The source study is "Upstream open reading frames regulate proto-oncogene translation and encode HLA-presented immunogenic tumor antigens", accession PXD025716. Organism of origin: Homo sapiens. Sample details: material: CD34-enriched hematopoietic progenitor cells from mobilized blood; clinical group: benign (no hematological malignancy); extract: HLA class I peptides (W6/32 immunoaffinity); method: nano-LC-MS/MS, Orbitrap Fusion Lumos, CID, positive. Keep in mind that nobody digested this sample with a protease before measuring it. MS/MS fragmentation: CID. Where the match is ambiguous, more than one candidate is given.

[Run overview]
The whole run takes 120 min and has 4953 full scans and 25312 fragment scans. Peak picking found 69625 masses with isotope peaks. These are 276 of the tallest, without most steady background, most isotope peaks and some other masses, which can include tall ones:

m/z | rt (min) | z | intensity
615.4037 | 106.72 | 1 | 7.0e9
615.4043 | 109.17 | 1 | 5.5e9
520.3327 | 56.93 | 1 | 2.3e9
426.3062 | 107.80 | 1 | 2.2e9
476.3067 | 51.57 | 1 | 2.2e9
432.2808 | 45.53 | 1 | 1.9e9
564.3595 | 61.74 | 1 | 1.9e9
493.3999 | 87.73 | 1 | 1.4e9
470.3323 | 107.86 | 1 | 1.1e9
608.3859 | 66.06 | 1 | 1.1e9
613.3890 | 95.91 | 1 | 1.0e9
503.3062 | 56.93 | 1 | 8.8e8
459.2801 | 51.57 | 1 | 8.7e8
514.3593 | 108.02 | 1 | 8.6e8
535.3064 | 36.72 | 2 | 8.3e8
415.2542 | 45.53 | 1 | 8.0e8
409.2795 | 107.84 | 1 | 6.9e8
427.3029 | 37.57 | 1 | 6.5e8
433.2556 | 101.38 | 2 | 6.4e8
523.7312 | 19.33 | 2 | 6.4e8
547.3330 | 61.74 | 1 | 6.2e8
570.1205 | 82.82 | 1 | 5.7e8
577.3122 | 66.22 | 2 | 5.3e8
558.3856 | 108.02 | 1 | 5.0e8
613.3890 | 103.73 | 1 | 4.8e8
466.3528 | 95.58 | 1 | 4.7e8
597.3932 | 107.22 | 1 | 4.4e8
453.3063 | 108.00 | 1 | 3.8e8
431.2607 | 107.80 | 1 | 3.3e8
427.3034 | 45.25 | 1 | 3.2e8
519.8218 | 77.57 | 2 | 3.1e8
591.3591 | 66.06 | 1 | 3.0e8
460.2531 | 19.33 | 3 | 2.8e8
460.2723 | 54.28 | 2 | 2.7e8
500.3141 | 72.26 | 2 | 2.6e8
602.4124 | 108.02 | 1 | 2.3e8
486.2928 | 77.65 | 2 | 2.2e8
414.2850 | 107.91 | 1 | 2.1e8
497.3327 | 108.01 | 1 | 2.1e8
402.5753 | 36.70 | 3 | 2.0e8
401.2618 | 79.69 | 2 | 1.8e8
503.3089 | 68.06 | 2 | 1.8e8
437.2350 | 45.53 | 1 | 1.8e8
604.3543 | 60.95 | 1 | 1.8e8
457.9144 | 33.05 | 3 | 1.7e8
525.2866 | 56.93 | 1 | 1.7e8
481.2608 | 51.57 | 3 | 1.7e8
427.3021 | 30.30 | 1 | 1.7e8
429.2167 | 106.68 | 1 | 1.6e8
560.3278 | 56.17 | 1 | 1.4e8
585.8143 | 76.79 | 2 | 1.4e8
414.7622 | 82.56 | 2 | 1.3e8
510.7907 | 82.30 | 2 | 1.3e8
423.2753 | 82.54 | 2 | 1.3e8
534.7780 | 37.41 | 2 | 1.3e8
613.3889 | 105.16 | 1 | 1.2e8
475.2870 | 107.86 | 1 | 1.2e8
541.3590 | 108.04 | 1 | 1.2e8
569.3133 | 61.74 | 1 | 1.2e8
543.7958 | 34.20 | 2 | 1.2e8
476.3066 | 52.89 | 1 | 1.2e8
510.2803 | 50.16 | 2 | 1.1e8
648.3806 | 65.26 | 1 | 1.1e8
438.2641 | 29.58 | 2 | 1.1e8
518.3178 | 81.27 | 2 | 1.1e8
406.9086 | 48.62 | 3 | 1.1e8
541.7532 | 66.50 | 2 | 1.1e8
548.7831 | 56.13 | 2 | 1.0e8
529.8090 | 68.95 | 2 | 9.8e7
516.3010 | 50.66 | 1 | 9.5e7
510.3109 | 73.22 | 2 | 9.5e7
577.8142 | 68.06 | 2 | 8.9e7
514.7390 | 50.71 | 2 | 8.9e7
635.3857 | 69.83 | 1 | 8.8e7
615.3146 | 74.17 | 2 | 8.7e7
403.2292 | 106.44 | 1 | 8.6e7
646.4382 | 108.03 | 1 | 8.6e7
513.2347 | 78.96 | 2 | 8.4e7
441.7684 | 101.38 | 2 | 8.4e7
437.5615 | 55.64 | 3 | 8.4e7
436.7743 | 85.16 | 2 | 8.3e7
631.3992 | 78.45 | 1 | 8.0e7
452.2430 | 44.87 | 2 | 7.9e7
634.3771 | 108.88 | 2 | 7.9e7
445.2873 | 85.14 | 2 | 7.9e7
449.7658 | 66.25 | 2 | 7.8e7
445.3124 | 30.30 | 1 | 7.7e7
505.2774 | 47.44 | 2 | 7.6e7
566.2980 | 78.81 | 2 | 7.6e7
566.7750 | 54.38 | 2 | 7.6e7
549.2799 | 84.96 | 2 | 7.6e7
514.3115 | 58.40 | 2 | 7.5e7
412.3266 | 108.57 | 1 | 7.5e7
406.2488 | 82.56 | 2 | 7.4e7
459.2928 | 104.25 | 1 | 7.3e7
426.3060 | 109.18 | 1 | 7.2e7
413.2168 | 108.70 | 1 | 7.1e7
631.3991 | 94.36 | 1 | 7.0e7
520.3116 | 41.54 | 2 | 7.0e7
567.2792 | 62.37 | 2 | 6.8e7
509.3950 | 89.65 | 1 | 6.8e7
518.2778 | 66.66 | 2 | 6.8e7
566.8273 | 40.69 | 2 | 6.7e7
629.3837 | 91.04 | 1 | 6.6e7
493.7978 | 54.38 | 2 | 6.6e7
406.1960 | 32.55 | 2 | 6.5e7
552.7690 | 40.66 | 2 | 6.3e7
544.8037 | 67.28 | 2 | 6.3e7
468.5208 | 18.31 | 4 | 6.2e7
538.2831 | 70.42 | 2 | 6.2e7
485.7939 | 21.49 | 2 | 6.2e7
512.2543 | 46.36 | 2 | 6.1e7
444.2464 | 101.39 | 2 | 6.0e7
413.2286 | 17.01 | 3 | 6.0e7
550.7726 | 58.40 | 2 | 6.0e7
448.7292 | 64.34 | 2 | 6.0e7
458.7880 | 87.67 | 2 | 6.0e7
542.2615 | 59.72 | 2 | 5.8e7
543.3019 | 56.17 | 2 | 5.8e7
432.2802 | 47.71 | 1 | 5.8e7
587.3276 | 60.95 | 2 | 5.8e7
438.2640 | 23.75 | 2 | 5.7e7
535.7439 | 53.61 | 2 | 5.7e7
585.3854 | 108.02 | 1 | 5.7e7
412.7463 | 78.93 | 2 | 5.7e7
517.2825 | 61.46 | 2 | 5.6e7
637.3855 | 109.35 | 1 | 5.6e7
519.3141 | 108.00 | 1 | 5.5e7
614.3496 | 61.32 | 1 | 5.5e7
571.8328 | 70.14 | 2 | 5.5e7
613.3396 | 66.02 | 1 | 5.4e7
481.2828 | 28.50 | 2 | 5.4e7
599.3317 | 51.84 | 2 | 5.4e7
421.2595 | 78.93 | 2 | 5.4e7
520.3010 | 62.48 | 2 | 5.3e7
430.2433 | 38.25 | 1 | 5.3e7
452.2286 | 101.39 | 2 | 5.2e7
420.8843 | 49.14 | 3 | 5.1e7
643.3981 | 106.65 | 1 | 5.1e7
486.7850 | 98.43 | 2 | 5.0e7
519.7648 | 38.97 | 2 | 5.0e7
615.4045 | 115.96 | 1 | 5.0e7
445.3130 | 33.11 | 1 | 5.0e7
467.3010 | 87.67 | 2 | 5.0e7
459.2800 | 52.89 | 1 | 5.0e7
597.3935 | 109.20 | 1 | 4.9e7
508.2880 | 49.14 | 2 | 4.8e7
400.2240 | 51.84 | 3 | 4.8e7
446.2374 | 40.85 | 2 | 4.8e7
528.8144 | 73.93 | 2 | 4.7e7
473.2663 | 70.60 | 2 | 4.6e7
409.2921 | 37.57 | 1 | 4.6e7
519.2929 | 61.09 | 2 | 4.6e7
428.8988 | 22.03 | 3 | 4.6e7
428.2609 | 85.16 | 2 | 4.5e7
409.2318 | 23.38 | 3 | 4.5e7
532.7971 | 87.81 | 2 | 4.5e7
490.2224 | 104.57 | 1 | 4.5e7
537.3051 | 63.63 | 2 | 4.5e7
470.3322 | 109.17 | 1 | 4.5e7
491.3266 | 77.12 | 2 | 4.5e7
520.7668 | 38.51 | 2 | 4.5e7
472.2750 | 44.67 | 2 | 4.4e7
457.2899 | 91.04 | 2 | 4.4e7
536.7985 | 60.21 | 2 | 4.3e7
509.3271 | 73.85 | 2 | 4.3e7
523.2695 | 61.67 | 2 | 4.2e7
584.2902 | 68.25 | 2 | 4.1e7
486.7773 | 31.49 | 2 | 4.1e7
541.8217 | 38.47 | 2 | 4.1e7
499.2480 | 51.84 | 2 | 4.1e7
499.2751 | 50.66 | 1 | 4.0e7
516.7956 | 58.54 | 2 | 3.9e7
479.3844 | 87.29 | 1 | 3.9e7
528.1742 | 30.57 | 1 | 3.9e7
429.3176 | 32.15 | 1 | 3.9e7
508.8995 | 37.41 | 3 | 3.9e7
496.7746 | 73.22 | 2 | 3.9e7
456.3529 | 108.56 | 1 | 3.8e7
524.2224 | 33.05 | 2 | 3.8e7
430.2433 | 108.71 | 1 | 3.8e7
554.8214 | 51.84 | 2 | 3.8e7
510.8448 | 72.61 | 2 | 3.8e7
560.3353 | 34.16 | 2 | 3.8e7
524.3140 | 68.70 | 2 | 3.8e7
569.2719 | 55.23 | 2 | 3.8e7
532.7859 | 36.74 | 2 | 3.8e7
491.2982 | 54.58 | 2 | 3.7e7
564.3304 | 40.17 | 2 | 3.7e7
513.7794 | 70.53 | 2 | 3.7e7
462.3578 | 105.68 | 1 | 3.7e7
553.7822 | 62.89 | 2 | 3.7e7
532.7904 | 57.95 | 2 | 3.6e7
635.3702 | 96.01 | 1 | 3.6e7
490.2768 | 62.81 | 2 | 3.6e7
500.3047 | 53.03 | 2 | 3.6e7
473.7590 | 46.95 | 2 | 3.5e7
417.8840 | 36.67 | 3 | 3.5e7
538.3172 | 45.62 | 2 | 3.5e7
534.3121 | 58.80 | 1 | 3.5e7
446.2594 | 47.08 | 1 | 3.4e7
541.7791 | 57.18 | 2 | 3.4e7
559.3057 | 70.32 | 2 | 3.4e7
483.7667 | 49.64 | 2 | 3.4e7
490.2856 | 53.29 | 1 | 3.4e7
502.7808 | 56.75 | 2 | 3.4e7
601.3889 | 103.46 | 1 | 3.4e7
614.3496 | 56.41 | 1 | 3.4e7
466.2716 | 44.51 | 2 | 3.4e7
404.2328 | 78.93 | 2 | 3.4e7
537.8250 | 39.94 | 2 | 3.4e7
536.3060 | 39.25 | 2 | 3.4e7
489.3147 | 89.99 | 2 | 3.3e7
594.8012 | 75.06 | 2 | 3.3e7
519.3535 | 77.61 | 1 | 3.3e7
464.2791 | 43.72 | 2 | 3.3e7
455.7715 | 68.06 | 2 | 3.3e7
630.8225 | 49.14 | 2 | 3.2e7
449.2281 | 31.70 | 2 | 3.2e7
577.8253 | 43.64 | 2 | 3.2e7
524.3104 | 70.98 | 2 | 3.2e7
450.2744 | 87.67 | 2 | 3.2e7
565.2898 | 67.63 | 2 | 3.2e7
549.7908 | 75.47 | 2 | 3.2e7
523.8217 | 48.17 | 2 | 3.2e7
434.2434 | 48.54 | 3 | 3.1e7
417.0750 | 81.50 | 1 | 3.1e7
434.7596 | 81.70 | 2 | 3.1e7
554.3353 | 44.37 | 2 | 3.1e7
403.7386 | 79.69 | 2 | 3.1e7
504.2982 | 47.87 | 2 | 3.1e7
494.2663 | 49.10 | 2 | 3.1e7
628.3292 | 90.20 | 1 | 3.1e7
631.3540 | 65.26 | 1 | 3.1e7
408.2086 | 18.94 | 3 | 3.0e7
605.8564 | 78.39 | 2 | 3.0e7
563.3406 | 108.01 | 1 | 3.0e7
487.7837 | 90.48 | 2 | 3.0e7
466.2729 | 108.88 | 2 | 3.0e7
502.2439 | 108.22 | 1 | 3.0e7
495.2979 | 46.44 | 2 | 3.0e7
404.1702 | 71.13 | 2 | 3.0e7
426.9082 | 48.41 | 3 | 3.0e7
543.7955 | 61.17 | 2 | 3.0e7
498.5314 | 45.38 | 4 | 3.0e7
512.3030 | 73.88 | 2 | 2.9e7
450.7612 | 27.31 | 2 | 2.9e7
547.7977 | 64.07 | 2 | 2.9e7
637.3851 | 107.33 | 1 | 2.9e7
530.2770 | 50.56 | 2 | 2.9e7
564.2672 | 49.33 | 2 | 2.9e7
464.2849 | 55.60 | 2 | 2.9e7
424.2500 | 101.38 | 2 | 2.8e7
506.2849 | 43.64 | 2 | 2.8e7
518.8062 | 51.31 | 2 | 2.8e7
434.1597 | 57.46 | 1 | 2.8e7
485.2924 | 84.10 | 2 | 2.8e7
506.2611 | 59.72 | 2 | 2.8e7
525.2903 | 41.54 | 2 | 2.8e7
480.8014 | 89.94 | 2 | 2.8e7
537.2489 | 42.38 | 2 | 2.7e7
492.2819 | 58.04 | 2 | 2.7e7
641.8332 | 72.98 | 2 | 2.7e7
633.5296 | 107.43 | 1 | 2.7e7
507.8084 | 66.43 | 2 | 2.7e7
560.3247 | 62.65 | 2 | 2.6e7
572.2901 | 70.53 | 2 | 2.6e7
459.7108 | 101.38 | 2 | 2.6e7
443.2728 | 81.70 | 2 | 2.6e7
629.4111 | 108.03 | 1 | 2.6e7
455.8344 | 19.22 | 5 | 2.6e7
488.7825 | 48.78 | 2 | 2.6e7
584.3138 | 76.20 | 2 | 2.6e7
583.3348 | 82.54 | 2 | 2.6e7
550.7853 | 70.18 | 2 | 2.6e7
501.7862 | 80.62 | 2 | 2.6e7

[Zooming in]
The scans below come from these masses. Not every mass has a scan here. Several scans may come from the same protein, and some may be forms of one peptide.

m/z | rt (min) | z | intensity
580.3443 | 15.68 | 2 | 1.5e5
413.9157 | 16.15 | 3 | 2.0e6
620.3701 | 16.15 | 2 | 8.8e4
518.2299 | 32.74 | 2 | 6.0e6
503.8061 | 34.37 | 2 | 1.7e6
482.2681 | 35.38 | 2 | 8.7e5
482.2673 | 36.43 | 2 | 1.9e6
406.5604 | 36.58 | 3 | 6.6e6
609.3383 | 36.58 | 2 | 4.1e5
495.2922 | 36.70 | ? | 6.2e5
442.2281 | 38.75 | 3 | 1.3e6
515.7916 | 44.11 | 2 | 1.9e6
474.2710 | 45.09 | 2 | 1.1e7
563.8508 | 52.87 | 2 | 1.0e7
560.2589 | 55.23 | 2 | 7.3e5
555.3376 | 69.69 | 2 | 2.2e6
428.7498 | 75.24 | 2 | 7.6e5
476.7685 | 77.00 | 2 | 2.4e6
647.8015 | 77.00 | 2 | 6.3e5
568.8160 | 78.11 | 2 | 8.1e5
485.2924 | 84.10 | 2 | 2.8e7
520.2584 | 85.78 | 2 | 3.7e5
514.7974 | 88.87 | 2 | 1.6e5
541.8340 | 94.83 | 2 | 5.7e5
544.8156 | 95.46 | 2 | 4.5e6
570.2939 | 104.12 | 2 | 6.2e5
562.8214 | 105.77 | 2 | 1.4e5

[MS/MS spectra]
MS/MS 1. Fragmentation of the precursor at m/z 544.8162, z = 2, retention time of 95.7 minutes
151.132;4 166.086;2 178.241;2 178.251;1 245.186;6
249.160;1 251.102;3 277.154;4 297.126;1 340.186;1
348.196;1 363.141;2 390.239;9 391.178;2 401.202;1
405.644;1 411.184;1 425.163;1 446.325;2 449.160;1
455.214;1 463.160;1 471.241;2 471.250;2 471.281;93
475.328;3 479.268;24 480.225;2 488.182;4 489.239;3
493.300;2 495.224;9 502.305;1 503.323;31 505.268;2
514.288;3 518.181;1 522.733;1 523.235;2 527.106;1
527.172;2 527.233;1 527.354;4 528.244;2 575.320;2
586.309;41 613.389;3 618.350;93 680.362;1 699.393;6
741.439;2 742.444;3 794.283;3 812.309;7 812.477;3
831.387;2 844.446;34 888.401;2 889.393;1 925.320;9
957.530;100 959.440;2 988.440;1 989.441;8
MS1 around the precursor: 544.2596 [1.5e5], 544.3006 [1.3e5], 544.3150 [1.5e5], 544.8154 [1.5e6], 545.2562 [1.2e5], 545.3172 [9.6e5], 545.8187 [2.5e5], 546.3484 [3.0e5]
Peak annotations: y(2) at 245.186; a(2) at 249.160; b(2) at 277.154; internal PEL at 340.186; b(3) at 390.239; internal LDPE at 455.214; y(4) at 471.281; a(4) at 475.328; b(4) at 503.323; internal YILD at 505.268; y(5) at 586.309; b(5) at 618.350; y(6) at 699.393; y(7) at 812.477; b(7) at 844.446; b(8) at 957.530
Rank 1: IYILDPELL
How sure: high
Alternatives: none
From: Diacylglycerol kinase zeta (DGKZ, Q13574)

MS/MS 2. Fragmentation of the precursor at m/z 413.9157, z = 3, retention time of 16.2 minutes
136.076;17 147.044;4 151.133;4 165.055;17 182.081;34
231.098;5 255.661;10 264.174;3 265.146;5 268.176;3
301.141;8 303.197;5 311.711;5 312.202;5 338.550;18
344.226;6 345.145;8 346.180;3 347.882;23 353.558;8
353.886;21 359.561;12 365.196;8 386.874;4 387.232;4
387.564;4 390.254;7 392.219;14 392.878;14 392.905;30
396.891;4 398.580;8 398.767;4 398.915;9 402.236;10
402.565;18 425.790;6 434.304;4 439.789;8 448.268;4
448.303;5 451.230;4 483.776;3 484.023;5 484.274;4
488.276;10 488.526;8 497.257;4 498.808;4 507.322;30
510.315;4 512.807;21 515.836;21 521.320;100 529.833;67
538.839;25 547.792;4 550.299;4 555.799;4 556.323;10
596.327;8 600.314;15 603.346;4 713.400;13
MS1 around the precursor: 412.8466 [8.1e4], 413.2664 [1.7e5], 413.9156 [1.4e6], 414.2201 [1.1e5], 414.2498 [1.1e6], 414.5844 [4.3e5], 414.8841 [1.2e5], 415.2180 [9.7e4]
Peak annotations: immonium Y at 136.076; y(1) at 182.081; b(4)-NH3^2+ at 255.661; b(4)^2+ at 264.174; b(2)-NH3 at 268.176; b(5)-H2O^2+ at 311.711; b(5)-NH3^2+ at 312.202; y(2) at 345.145; b(6)-NH3^2+ at 390.254; b(6)^2+ at 398.767; b(7)-NH3^2+ at 439.789; b(7)^2+ at 448.303; b(4)-NH3 at 510.315; b(8)-NH3^2+ at 521.320; b(8)^2+ at 529.833; y(8)^2+ at 556.323; y(4) at 600.314; y(5) at 713.400
Rank 1: KRNKLRVYY
How sure: high
Alternatives: none
From: Misshapen-like kinase 1 (MINK1, Q8N4C8)

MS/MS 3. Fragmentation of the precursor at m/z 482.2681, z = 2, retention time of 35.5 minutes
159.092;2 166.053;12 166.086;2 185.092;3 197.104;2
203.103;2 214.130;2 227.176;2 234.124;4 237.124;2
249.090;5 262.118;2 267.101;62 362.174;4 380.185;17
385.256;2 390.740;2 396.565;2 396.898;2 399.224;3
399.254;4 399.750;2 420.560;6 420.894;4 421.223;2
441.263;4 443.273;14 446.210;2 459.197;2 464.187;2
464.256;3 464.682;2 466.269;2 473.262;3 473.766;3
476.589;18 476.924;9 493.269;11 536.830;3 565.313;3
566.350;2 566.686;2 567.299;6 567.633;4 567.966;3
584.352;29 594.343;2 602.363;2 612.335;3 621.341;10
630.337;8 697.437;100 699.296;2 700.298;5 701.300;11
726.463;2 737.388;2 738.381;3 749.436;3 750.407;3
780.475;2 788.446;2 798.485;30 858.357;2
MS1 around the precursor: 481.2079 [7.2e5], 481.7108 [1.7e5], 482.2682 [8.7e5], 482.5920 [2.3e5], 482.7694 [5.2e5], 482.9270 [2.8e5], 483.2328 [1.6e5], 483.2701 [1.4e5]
Peak annotations: y(1) at 166.053; b(2)-NH3 at 197.104; y(2)-CH4SO at 203.103; b(2) at 214.130; internal LI at 227.176; y(2)-H2O at 249.090; y(2) at 267.101; y(3)-H2O at 362.174; y(3) at 380.185; b(8)-H2O^2+ at 390.740; parent-H2O^2+ at 473.262; parent-H2O^2+ M+1 at 473.766; y(4) at 493.269; b(6) at 584.352; b(7) at 697.437; y(7) at 750.407; b(8)-H2O at 780.475; b(8) at 798.485
Rank 1: GRTGVLITM[Oxidation]
How sure: high
Alternatives: none
From: Tyrosine-protein phosphatase non-receptor type 4 (PTPN4, P29074)

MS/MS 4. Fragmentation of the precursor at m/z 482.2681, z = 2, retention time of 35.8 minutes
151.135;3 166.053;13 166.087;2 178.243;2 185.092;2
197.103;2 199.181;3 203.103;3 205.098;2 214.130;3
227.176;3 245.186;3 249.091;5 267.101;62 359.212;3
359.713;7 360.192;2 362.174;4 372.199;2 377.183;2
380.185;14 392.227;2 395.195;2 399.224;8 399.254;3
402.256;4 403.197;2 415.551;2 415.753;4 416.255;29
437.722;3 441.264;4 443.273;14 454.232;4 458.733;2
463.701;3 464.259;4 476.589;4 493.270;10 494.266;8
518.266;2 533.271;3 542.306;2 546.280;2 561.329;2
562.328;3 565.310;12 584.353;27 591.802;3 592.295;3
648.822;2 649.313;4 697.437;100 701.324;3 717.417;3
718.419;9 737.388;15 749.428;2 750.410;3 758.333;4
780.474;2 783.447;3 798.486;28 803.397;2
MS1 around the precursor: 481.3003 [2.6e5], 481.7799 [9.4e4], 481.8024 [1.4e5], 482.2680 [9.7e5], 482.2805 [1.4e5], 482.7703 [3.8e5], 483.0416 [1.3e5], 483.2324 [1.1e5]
The same precursor as scan 3 and at about the same time. The peaks in common include scan 3's b(6), b(7), b(8), y(1), y(2), y(3), y(4) and y(7).
Peak annotations: y(1) at 166.053; b(2)-NH3 at 197.103; internal LI-CO at 199.181; y(2)-CH4SO at 203.103; b(2) at 214.130; internal LI at 227.176; y(2)-H2O at 249.091; y(2) at 267.101; y(3)-H2O at 362.174; b(4) at 372.199; y(3) at 380.185; y(4) at 493.270; b(6) at 584.353; b(7) at 697.437; y(7) at 750.410; b(8)-H2O at 780.474; b(8) at 798.486
Rank 1: GRTGVLITM[Oxidation]
How sure: high
Alternatives: none
From: Tyrosine-protein phosphatase non-receptor type 4 (PTPN4, P29074)

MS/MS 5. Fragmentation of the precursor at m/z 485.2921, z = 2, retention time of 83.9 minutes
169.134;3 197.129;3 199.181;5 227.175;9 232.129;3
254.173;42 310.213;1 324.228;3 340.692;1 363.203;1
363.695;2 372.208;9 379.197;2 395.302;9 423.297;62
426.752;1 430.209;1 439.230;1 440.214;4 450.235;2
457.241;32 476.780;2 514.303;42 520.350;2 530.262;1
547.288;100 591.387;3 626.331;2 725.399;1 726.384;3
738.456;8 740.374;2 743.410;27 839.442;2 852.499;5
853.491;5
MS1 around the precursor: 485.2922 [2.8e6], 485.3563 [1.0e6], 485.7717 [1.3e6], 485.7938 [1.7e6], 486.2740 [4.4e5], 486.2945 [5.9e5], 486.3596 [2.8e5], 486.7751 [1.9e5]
Peak annotations: internal PV-CO at 169.134; internal PV at 197.129; a(2) at 199.181; b(2) at 227.175; y(2) at 232.129; internal LPV at 310.213; b(3) at 324.228; y(3) at 379.197; a(4) at 395.302; b(4) at 423.297; internal PAFN at 430.209; y(4) at 450.235; parent-NH3^2+ at 476.780; b(5) at 520.350; y(5)-NH3 at 530.262; y(5) at 547.288; b(6) at 591.387; internal PVPAFN at 626.331; y(7)-NH3 at 726.384; b(7) at 738.456; y(7) at 743.410; b(8) at 852.499
Rank 1: ILPVPAFNV
How sure: high
Alternatives: none
From: Alpha-enolase (ENO1, P06733) (or a close relative)

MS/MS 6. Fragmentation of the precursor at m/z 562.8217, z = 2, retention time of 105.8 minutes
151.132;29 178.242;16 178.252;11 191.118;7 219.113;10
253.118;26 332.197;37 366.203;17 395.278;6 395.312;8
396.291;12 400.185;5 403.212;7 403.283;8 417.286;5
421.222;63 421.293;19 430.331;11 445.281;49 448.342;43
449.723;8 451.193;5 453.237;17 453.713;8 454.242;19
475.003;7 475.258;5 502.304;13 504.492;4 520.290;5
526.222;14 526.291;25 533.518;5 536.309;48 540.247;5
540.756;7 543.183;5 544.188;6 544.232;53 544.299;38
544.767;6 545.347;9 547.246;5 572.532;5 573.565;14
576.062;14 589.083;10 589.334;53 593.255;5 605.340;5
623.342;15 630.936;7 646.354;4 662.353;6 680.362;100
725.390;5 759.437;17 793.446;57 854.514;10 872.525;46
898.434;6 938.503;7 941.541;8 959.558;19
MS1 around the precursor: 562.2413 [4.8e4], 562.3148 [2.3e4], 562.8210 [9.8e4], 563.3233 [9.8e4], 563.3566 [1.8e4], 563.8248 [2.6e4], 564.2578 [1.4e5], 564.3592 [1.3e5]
Peak annotations: a(2) at 191.118; b(2) at 219.113; y(2) at 253.118; b(3) at 332.197; y(3) at 366.203; a(4) at 417.286; b(4) at 445.281; b(5) at 502.304; y(5) at 536.309; b(6) at 589.334; y(6) at 623.342; b(7) at 646.354; y(7)-H2O at 662.353; y(7) at 680.362; b(8) at 759.437; y(8) at 793.446; b(9)-H2O at 854.514; b(9) at 872.525; b(10)-H2O at 941.541; b(10) at 959.558
Rank 1: AFILGSGLLSF
How sure: high
Alternatives: none
From: Fatty acid hydroxylase domain-containing protein 2 (FAXDC2, Q96IV6)

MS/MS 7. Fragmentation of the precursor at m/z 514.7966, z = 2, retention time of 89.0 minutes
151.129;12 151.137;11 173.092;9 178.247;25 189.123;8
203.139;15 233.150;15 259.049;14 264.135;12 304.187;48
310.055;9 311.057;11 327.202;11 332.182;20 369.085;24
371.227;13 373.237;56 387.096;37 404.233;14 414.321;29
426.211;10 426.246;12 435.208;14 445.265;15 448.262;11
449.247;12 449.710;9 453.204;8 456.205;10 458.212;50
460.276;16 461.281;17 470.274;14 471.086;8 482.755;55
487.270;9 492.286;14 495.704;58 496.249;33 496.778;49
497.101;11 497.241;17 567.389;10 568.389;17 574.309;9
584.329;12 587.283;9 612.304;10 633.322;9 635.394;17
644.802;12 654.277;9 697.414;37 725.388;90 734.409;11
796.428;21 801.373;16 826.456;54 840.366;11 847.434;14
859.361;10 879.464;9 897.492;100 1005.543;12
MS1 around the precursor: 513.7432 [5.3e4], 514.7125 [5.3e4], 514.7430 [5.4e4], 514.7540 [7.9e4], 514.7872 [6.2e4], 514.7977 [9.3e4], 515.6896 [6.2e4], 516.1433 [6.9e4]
Peak annotations: y(2) at 203.139; y(3) at 332.182; y(4) at 445.265; y(5) at 574.309; b(5) at 584.329; b(6) at 697.414; b(7) at 826.456; b(8) at 897.492
Rank 1: VLLEELEAL
How sure: fairly high
Alternatives: ILEEVLEAL [very low]
Different peptides fit this precursor.
From: A-kinase anchor protein 9 (AKAP9, Q99996)
Probable co-eluting peptide: LYTFSLATL (2+, m/z 514.79): y(2) at 233.150; y(3) at 304.187; b(5) at 612.304; b(6) at 725.388; b(7) at 796.428

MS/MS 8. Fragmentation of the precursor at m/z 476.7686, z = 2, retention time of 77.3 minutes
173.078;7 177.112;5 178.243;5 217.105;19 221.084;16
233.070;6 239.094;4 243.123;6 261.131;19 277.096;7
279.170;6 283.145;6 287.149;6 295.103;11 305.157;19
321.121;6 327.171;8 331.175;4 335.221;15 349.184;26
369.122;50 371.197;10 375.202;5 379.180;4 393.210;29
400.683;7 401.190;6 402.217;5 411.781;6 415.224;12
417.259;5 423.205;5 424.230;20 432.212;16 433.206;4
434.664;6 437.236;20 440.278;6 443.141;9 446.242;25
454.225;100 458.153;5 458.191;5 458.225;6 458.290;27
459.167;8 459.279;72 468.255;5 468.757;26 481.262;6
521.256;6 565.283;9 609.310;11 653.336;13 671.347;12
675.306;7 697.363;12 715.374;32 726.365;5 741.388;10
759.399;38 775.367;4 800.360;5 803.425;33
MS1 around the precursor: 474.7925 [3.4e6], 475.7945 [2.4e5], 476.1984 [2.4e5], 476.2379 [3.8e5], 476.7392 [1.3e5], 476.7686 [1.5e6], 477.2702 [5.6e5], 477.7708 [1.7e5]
Peak annotations: none
Rank 1: no peptide assigned

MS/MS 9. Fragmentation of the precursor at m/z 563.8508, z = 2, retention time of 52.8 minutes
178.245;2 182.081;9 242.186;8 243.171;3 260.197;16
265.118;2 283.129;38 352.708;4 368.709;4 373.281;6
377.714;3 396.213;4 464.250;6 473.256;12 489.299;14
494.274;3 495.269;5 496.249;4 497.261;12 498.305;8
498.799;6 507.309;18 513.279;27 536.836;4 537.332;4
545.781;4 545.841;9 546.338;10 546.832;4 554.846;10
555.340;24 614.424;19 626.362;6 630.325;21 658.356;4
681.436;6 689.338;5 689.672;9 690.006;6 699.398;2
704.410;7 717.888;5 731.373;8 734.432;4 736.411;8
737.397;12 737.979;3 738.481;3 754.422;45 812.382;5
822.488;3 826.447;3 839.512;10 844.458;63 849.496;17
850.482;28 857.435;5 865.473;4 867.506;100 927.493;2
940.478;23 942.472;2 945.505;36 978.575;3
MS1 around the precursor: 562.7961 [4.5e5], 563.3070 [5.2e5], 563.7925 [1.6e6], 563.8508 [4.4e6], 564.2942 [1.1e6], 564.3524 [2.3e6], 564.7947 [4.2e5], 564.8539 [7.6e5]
Peak annotations: y(2)-H2O at 242.186; y(2)-NH3 at 243.171; y(2) at 260.197; b(6)-H2O^2+ at 368.709; y(3) at 373.281; b(6)^2+ at 377.714; b(8)-H2O^2+ at 489.299; b(4)-H2O at 495.269; b(4)-NH3 at 496.249; b(8)^2+ at 498.305; b(4) at 513.279; parent-H2O^2+ at 554.846; parent-NH3^2+ at 555.340; y(5) at 614.424; b(5) at 626.362; b(6)-H2O at 736.411; b(6)-NH3 at 737.397; b(6) at 754.422; a(7) at 839.512; b(7)-H2O at 849.496; b(7)-NH3 at 850.482; b(7) at 867.506; b(8)-NH3 at 978.575
Rank 1: QRLDLQIKL
How sure: high
Alternatives: none
From: LysM and putative peptidoglycan-binding domain-containing protein 2 (LYSMD2, Q8IV50)
Probable co-eluting peptide: SVKEWTITY (2+, m/z 563.79): y(1) at 182.081; y(2) at 283.129; y(3) at 396.213; y(4) at 497.261; b(5) at 630.325; b(6) at 731.373; y(6) at 812.382; b(7) at 844.458; y(7) at 940.478; b(8) at 945.505

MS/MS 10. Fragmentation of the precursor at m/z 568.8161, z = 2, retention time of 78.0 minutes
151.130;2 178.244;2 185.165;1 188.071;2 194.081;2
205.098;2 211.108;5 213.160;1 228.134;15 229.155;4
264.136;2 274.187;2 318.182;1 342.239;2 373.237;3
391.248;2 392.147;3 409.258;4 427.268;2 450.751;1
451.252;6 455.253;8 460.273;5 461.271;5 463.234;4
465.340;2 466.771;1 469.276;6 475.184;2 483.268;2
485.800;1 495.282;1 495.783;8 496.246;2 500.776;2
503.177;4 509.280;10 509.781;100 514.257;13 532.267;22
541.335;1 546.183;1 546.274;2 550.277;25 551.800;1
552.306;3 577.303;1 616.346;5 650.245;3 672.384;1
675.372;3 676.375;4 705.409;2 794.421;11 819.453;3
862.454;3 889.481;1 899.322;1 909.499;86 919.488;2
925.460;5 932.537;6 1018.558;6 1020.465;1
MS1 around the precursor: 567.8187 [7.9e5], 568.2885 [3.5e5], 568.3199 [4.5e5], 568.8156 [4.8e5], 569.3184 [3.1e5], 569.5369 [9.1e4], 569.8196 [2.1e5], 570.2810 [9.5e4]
Peak annotations: y(1) at 205.098; b(2)-NH3 at 211.108; b(2) at 228.134; y(2) at 318.182; y(7)^2+ at 455.253; b(8)^2+ at 466.771; b(6) at 672.384; internal PPHLFL at 705.409; b(7) at 819.453; y(7) at 909.499; b(8) at 932.537
Rank 1: VQPPHLFLW
How sure: high
Alternatives: none
From: KICSTOR subunit 2 (KICS2, Q96MD2)

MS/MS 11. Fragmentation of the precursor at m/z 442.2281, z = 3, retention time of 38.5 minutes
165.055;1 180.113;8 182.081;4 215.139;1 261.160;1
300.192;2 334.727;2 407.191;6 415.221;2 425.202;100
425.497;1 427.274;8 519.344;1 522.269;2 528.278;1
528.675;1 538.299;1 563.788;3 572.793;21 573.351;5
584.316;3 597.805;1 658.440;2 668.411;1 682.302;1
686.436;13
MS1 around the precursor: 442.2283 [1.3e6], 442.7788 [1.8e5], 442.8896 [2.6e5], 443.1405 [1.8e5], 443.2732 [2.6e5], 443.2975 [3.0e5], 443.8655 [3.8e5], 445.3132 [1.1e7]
Peak annotations: b(8)^2+ at 522.269; b(4) at 528.278; b(9)-H2O^2+ at 563.788; b(9)^2+ at 572.793
Rank 1: RELEEMRVTY-[Amidated]
How sure: fairly high
Alternatives: none
From: A-kinase anchor protein 9 (AKAP9, Q99996)

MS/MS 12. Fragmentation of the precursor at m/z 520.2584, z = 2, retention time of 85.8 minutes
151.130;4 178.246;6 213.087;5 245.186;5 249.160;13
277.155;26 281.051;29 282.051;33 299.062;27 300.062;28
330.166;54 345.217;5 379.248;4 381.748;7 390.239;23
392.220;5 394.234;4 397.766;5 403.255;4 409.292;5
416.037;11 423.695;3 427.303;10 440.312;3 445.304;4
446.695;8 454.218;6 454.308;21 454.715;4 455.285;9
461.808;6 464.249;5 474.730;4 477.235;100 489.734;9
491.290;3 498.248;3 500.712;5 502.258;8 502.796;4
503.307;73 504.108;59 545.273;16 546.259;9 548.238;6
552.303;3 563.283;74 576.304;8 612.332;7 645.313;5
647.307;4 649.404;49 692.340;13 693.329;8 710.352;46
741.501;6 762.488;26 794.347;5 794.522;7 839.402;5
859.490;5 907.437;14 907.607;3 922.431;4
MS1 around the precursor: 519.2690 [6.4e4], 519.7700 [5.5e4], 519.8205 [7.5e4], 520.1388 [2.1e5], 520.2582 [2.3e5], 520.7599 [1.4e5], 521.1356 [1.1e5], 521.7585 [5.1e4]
Peak annotations: y(3) at 330.166; y(4) at 477.235; b(5)-H2O at 545.273; b(5)-NH3 at 546.259; b(5) at 563.283; b(6)-H2O at 692.340; b(6)-NH3 at 693.329; b(6) at 710.352; b(8) at 922.431
Rank 1: SLTNFFPDV
How sure: high
Alternatives: none
From: CREB-regulated transcription coactivator 3 (CRTC3, Q6UUV7)

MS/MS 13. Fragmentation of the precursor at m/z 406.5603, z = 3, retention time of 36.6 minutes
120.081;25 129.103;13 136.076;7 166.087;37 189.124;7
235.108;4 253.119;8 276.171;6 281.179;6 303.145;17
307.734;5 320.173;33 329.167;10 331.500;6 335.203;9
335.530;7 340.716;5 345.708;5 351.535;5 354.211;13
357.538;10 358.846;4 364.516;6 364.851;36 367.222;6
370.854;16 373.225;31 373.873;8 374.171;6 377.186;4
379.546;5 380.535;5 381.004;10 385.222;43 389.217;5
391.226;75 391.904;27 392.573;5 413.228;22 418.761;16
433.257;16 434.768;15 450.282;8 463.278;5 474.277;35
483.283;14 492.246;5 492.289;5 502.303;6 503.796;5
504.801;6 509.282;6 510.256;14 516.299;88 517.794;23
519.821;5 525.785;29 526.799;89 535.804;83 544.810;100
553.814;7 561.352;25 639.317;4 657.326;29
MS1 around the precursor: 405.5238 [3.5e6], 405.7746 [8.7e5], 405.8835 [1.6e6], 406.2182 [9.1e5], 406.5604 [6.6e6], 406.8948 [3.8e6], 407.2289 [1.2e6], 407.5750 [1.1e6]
Peak annotations: immonium F at 120.081; immonium Y at 136.076; y(1) at 166.087; y(2)-H2O at 235.108; y(2) at 253.119; b(4)^2+ at 281.179; b(2)-NH3 at 303.145; b(2) at 320.173; y(5)^2+ at 329.167; b(5)-H2O^2+ at 345.708; b(6)^2+ at 418.761; b(3) at 433.257; b(7)-H2O^2+ at 474.277; b(7)^2+ at 483.283; y(4)-H2O at 492.246; y(4) at 510.256; b(8)-H2O^2+ at 517.794; b(8)^2+ at 526.799; b(4) at 561.352; y(5)-H2O at 639.317; y(5) at 657.326
Rank 1: YRIKFKESF
How sure: high
Alternatives: none
From: Cytochrome c oxidase subunit 4 isoform 1, mitochondrial (COX4I1, P13073)

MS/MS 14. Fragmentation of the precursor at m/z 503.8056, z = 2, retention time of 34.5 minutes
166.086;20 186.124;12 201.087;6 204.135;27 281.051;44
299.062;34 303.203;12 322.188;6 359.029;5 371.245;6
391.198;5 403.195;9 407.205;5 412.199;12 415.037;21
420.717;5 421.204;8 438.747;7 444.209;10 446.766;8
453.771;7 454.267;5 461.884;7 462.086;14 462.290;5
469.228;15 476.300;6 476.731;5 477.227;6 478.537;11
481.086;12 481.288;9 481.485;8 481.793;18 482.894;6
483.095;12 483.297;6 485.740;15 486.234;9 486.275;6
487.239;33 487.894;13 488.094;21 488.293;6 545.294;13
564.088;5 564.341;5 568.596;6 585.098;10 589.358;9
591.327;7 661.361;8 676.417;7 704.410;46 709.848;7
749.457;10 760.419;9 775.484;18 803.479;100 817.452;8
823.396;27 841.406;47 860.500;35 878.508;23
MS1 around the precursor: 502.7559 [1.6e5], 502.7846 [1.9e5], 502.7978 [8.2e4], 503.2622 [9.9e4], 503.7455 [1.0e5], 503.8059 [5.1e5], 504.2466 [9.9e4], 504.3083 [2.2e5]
Peak annotations: y(2)-H2O at 186.124; y(2) at 204.135; y(3) at 303.203; b(5) at 591.327; a(6) at 676.417; b(6) at 704.410; y(7) at 749.457; a(7) at 775.484; b(7) at 803.479; b(8) at 860.500
Rank 1: TRVFSLVGK
How sure: high
Alternatives: none
From: Cytochrome c oxidase subunit 4 isoform 1, mitochondrial (COX4I1, P13073)

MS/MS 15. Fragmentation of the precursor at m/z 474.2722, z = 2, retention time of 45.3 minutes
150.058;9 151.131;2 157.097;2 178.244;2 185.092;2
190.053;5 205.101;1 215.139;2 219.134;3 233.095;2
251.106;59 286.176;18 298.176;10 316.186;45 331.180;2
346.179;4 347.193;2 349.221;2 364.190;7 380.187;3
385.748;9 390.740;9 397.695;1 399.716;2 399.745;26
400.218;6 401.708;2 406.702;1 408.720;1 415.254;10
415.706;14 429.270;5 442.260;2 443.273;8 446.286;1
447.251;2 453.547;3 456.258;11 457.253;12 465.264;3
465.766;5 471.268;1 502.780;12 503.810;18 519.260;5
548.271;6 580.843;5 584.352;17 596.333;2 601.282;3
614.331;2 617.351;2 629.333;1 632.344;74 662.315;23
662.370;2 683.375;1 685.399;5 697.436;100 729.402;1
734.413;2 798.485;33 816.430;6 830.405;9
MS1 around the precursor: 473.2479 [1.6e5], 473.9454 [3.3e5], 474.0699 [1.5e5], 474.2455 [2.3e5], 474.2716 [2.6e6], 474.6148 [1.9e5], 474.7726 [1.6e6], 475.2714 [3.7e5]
Compared with scan 3, the neutral mass is about 15.99 Da lighter. The peaks in common include that scan's b(6), b(7) and b(8). Shifted by that mass: scan 3's y(1) to 150.058, y(2) to 251.106, y(3) to 364.190, y(7) to 734.413.
Peak annotations: y(1) at 150.058; internal GV at 157.097; internal IT at 215.139; y(2)-H2O at 233.095; y(2) at 251.106; y(3)-H2O at 346.179; b(7)^2+ at 349.221; y(3) at 364.190; b(8)-H2O^2+ at 390.740; b(8)^2+ at 399.745; a(5) at 443.273; parent-H2O^2+ at 465.264; b(5) at 471.268; b(6) at 584.352; b(7) at 697.436; y(7) at 734.413; b(8) at 798.485
Rank 1: GRTGVLITM
How sure: high
Alternatives: none
From: Tyrosine-protein phosphatase non-receptor type 4 (PTPN4, P29074)
Probable co-eluting peptide: YTSPVNPAV (2+, m/z 474.25): y(3) at 286.176; y(4) at 400.218; b(5) at 548.271; b(6) at 662.315; y(7) at 683.375; b(8) at 830.405

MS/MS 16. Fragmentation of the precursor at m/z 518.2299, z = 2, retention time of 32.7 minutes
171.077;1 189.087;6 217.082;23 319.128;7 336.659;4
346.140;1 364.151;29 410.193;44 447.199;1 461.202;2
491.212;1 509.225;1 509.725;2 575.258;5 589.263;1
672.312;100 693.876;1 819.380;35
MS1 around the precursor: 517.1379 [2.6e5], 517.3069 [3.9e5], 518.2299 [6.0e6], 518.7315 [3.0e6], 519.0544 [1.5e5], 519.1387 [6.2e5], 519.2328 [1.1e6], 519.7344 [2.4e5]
Peak annotations: a(2) at 189.087; b(2) at 217.082; y(6)^2+ at 336.659; b(3)-H2O at 346.140; b(3) at 364.151; y(7)^2+ at 410.193; y(3) at 447.199; b(4) at 461.202; parent-H2O^2+ at 509.225; parent-H2O^2+ M+1 at 509.725; y(5) at 575.258; b(6) at 589.263; y(6) at 672.312; y(7) at 819.380
Rank 1: SEFPGAQHY
How sure: high
Alternatives: none
From: ADP-dependent glucokinase (ADPGK, Q9BRR6)

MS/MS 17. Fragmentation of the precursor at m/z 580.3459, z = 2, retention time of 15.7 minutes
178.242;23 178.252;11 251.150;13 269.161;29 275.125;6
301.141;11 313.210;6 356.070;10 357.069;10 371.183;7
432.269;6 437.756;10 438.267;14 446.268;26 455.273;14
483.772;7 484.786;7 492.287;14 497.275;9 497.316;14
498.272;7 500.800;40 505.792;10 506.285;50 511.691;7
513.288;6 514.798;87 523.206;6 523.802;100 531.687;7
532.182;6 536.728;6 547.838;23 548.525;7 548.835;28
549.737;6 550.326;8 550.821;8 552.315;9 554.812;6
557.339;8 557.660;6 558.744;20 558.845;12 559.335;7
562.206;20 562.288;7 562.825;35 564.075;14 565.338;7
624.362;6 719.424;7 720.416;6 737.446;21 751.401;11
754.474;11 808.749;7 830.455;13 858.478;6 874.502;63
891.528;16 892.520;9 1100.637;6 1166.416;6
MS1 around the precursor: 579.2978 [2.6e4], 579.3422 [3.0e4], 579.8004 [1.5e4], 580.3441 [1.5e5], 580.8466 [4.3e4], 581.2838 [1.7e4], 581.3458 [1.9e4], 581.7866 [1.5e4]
Peak annotations: y(2)-H2O at 251.150; y(2) at 269.161; b(2) at 313.210; b(7)-NH3^2+ at 437.756; b(7)^2+ at 446.268; b(8)-H2O^2+ at 505.792; b(8)-NH3^2+ at 506.285; b(8)^2+ at 514.798; b(5)-NH3 at 624.362; y(6) at 719.424; b(6)-NH3 at 737.446; b(6) at 754.474; y(7)-NH3 at 830.455; b(7)-NH3 at 874.502; b(7) at 891.528
Rank 1: RRQSLLHHL
How sure: high
Alternatives: none
From: FH1/FH2 domain-containing protein 1 (FHOD1, Q9Y613)

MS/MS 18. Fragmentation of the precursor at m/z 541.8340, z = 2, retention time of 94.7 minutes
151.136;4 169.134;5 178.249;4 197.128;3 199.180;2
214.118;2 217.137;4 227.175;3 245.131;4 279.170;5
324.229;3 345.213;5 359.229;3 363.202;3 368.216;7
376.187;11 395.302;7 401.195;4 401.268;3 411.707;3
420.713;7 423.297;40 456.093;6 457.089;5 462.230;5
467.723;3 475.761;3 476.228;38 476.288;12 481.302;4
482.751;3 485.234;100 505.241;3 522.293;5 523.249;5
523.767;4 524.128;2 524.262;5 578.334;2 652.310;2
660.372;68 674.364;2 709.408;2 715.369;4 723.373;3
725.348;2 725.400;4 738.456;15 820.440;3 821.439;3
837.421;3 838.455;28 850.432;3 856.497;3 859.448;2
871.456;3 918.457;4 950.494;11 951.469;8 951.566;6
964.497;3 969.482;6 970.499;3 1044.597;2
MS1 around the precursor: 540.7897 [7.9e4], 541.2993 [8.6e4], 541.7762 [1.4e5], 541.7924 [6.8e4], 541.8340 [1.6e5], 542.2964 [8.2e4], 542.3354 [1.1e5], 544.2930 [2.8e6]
Relative to scan 5, this peptide measures about 113.08 Da heavier. Shared peaks include that scan's b(2), b(3), b(4) and b(7). Moved by the same mass: scan 5's y(2) to 345.213 (y(3) here), y(5) to 660.372 (y(6) here), y(7) to 856.497 (y(8) here).
Peak annotations: a(2) at 199.180; b(2) at 227.175; b(3) at 324.229; y(3) at 345.213; a(4) at 395.302; b(4) at 423.297; y(6) at 660.372; b(7) at 738.456; y(8) at 856.497; b(9) at 951.566
Rank 1: ILPVPAFNVI
How sure: high
Alternatives: none
From: Alpha-enolase (ENO1, P06733) (or a close relative)
Probable co-eluting peptide: IFGIFPNQF (2+, m/z 541.79): y(4) at 505.241; b(5) at 578.334; y(5) at 652.310; y(8) at 969.482

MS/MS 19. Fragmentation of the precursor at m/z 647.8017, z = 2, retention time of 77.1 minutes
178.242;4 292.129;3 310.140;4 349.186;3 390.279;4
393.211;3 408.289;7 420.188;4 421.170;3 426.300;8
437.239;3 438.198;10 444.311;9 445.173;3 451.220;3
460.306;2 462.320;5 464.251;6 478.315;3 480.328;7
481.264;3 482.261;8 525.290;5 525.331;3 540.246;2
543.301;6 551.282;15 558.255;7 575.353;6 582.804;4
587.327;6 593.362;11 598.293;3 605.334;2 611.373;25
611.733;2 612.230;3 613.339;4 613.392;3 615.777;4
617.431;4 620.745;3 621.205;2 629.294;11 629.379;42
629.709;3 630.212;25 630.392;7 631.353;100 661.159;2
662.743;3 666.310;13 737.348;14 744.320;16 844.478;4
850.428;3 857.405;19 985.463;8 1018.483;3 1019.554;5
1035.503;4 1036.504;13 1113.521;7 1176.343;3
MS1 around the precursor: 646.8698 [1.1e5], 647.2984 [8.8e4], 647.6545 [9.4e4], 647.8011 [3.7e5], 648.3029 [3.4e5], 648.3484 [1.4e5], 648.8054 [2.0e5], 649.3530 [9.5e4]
Peak annotations: y(2)-H2O at 292.129; y(2) at 310.140; y(3)-H2O at 420.188; y(3)-NH3 at 421.170; y(3) at 438.198; b(3) at 445.173; b(4)-H2O at 540.246; y(4) at 551.282; b(4) at 558.255; b(5) at 629.294; y(5) at 666.310; y(6) at 737.348; b(6) at 744.320; y(7) at 850.428; b(7) at 857.405; b(8) at 985.463; y(8) at 1036.504; b(9) at 1113.521
Rank 1: EEWIADIQQY
How sure: high
Alternatives: none
From: Dual E2 ubiquitin-conjugating enzyme/E3 ubiquitin-protein ligase BIRC6 (BIRC6, Q9NR09)

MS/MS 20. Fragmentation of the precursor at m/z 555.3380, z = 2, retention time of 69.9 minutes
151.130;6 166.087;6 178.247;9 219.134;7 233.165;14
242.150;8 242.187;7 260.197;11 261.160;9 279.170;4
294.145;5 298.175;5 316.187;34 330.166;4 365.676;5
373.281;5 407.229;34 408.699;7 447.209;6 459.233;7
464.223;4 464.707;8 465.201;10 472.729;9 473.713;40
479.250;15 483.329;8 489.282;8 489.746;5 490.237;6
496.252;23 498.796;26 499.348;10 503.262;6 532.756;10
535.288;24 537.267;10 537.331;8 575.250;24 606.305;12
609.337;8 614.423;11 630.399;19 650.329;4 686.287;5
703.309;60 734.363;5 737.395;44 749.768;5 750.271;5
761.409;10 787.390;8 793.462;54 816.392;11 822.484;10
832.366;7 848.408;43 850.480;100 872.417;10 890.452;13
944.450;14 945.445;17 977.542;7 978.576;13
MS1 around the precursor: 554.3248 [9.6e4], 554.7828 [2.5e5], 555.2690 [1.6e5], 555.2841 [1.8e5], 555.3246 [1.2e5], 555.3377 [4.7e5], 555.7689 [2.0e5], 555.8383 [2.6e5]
Against scan 9, the neutral mass is about 17.03 Da lighter. Shared peaks include that scan's y(2), y(3) and y(5). Shifted by that mass: scan 9's b(4) to 496.252, b(5) to 609.337, b(6) to 737.395, b(7) to 850.480.
Peak annotations: y(2) at 260.197; y(3) at 373.281; b(4) at 496.252; b(5) at 609.337; y(5) at 614.423; b(6) at 737.395; a(7) at 822.484; b(7) at 850.480; b(8) at 978.576
Rank 1: [Gln->pyro-Glu]-QRLDLQIKL
How sure: high
Alternatives: none
From: LysM and putative peptidoglycan-binding domain-containing protein 2 (LYSMD2, Q8IV50)
Probable co-eluting peptide: KLLQFYPSL (2+, m/z 554.82): y(2) at 219.134; b(2) at 242.187; y(3) at 316.187; y(4) at 479.250; b(4) at 483.329; b(5) at 630.399; b(6) at 793.462; b(8) at 977.542

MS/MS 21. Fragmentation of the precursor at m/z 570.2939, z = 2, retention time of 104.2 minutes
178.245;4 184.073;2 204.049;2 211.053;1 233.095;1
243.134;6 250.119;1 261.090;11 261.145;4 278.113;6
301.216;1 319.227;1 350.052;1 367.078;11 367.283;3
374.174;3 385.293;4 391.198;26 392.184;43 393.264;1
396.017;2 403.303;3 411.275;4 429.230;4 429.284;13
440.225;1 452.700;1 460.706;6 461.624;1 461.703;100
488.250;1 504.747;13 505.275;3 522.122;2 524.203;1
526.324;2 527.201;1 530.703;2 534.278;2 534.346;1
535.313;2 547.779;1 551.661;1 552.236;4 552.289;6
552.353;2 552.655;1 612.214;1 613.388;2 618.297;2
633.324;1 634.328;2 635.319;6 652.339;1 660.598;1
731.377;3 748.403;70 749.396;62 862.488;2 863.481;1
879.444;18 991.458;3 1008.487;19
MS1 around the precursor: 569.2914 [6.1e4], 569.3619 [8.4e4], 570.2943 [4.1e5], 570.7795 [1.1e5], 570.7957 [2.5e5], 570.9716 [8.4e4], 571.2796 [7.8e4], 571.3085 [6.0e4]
Peak annotations: y(2)-H2O at 243.134; a(2) at 250.119; b(2)-NH3 at 261.090; y(2) at 261.145; b(2) at 278.113; b(3)-NH3 at 374.174; b(3) at 391.198; y(3) at 392.184; b(4) at 488.250; y(4) at 505.275; b(5)-NH3 at 618.297; y(5)-H2O at 634.328; b(5) at 635.319; y(5) at 652.339; b(6)-NH3 at 731.377; b(6) at 748.403; y(6) at 749.396; b(7) at 879.444; b(8)-NH3 at 991.458; b(8) at 1008.487
Rank 1: NYLPFIMEL
How sure: high
Alternatives: none
From: Ubiquitin carboxyl-terminal hydrolase isozyme L5 (UCHL5, Q9Y5K5)

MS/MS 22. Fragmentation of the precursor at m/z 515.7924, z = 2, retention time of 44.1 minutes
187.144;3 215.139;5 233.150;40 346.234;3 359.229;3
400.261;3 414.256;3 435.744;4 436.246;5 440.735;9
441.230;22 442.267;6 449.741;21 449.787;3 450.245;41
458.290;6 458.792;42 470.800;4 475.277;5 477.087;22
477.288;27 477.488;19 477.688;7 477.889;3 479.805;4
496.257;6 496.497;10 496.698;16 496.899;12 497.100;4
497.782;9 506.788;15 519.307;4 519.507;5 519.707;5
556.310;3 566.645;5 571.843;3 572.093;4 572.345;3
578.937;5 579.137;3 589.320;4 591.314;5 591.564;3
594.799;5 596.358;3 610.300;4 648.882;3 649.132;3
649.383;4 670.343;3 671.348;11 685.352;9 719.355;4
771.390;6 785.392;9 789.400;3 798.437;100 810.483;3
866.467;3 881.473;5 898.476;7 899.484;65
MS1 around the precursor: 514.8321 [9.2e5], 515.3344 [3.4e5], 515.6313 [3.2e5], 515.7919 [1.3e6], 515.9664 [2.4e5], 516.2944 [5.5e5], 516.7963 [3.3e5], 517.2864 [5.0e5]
Peak annotations: y(2)-H2O at 215.139; y(2) at 233.150; y(3) at 346.234; b(4) at 442.267; b(8)^2+ at 450.245; y(4) at 475.277; parent-H2O^2+ at 506.788; b(5) at 556.310; y(5) at 589.320; b(6) at 685.352; y(7)-H2O at 771.390; y(7) at 789.400; b(7) at 798.437; b(8)-H2O at 881.473; b(8) at 899.484
Rank 1: KLAENEITL
How sure: high
Alternatives: none
From: Peptide chain release factor 1-like, mitochondrial (MTRF1L, Q9UGC7)

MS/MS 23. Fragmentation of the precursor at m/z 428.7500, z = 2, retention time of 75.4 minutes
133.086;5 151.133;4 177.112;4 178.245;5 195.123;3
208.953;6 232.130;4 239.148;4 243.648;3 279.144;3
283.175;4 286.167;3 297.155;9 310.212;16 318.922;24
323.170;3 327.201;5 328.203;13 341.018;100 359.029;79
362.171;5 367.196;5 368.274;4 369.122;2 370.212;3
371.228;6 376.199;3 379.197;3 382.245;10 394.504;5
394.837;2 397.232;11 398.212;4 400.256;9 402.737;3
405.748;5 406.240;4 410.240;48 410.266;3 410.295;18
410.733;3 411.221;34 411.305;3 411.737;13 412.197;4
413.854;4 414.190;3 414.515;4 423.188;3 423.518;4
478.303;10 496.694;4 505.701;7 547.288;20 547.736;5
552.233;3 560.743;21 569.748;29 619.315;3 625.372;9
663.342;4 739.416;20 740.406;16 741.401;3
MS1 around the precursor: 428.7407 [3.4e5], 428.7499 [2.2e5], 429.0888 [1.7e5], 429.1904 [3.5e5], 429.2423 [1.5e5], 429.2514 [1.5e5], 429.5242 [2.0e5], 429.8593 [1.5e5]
Relative to scan 5, the neutral mass is about 113.08 Da lighter. Recurring here: that scan's y(2), y(3) and y(5). Shifted by that mass: that scan's b(4) to 310.212 (b(3) here), b(6) to 478.303 (b(5) here), b(7) to 625.372 (b(6) here), b(8) to 739.416 (b(7) here).
Peak annotations: y(2) at 232.130; b(3) at 310.212; y(3)-NH3 at 362.171; y(3) at 379.197; b(5) at 478.303; y(5) at 547.288; b(6) at 625.372; b(7) at 739.416
Rank 1: LPVPAFNV
How sure: low
Alternatives: none
From: Alpha-enolase (ENO1, P06733) (or a close relative), if the peptide is right

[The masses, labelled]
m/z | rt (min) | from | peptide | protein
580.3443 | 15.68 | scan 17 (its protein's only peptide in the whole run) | RRQSLLHHL | FHOD1 (rests on one peptide)
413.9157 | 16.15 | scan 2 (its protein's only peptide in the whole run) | KRNKLRVYY | MINK1 (rests on one peptide)
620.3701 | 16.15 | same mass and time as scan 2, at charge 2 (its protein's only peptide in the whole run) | KRNKLRVYY | MINK1 (rests on one peptide)
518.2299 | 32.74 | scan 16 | SEFPGAQHY | ADPGK
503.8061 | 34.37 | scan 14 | TRVFSLVGK | COX4I1
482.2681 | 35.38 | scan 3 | GRTGVLITM[Oxidation] | PTPN4
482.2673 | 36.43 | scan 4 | GRTGVLITM[Oxidation] | PTPN4
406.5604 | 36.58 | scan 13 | YRIKFKESF | COX4I1
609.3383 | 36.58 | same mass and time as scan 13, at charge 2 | YRIKFKESF | COX4I1
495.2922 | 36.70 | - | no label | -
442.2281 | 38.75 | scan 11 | RELEEMRVTY-[Amidated] | AKAP9
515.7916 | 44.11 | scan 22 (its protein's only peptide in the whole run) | KLAENEITL | MTRF1L (rests on one peptide)
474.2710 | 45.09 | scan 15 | GRTGVLITM | PTPN4
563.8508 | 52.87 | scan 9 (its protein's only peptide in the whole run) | QRLDLQIKL | LYSMD2 (rests on one peptide)
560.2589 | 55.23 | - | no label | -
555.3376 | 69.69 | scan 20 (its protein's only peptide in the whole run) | [Gln->pyro-Glu]-QRLDLQIKL | LYSMD2 (rests on one peptide)
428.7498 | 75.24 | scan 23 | LPVPAFNV (uncertain) | ENO1 (or a close relative), if the peptide is right
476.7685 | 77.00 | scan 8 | no label | -
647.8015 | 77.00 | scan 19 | EEWIADIQQY | BIRC6
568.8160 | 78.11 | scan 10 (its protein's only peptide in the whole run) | VQPPHLFLW | KICS2 (rests on one peptide)
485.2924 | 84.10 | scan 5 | ILPVPAFNV | ENO1 (or a close relative)
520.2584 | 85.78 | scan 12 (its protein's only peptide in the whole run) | SLTNFFPDV | CRTC3 (rests on one peptide)
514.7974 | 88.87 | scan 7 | VLLEELEAL | AKAP9
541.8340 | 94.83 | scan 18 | ILPVPAFNVI | ENO1 (or a close relative)
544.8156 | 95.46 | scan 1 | IYILDPELL | DGKZ
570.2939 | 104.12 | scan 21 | NYLPFIMEL | UCHL5
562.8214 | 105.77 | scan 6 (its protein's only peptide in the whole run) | AFILGSGLLSF | FAXDC2 (rests on one peptide)

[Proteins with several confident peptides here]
- Scans 5 and 18: 2 peptides of Alpha-enolase (ENO1, P06733). These scans cover residues 144-153 of its 434 residues. Each could also come from a close relative. Scan 23 may belong here too.
- Scans 7 and 11: 2 peptides of A-kinase anchor protein 9 (AKAP9, Q99996). These scans cover residues 176-185 and 1655-1663 of its 3907 residues.
- Scans 13 and 14: 2 peptides of Cytochrome c oxidase subunit 4 isoform 1, mitochondrial (COX4I1, P13073). These scans cover residues 4-12 and 82-90 of its 169 residues.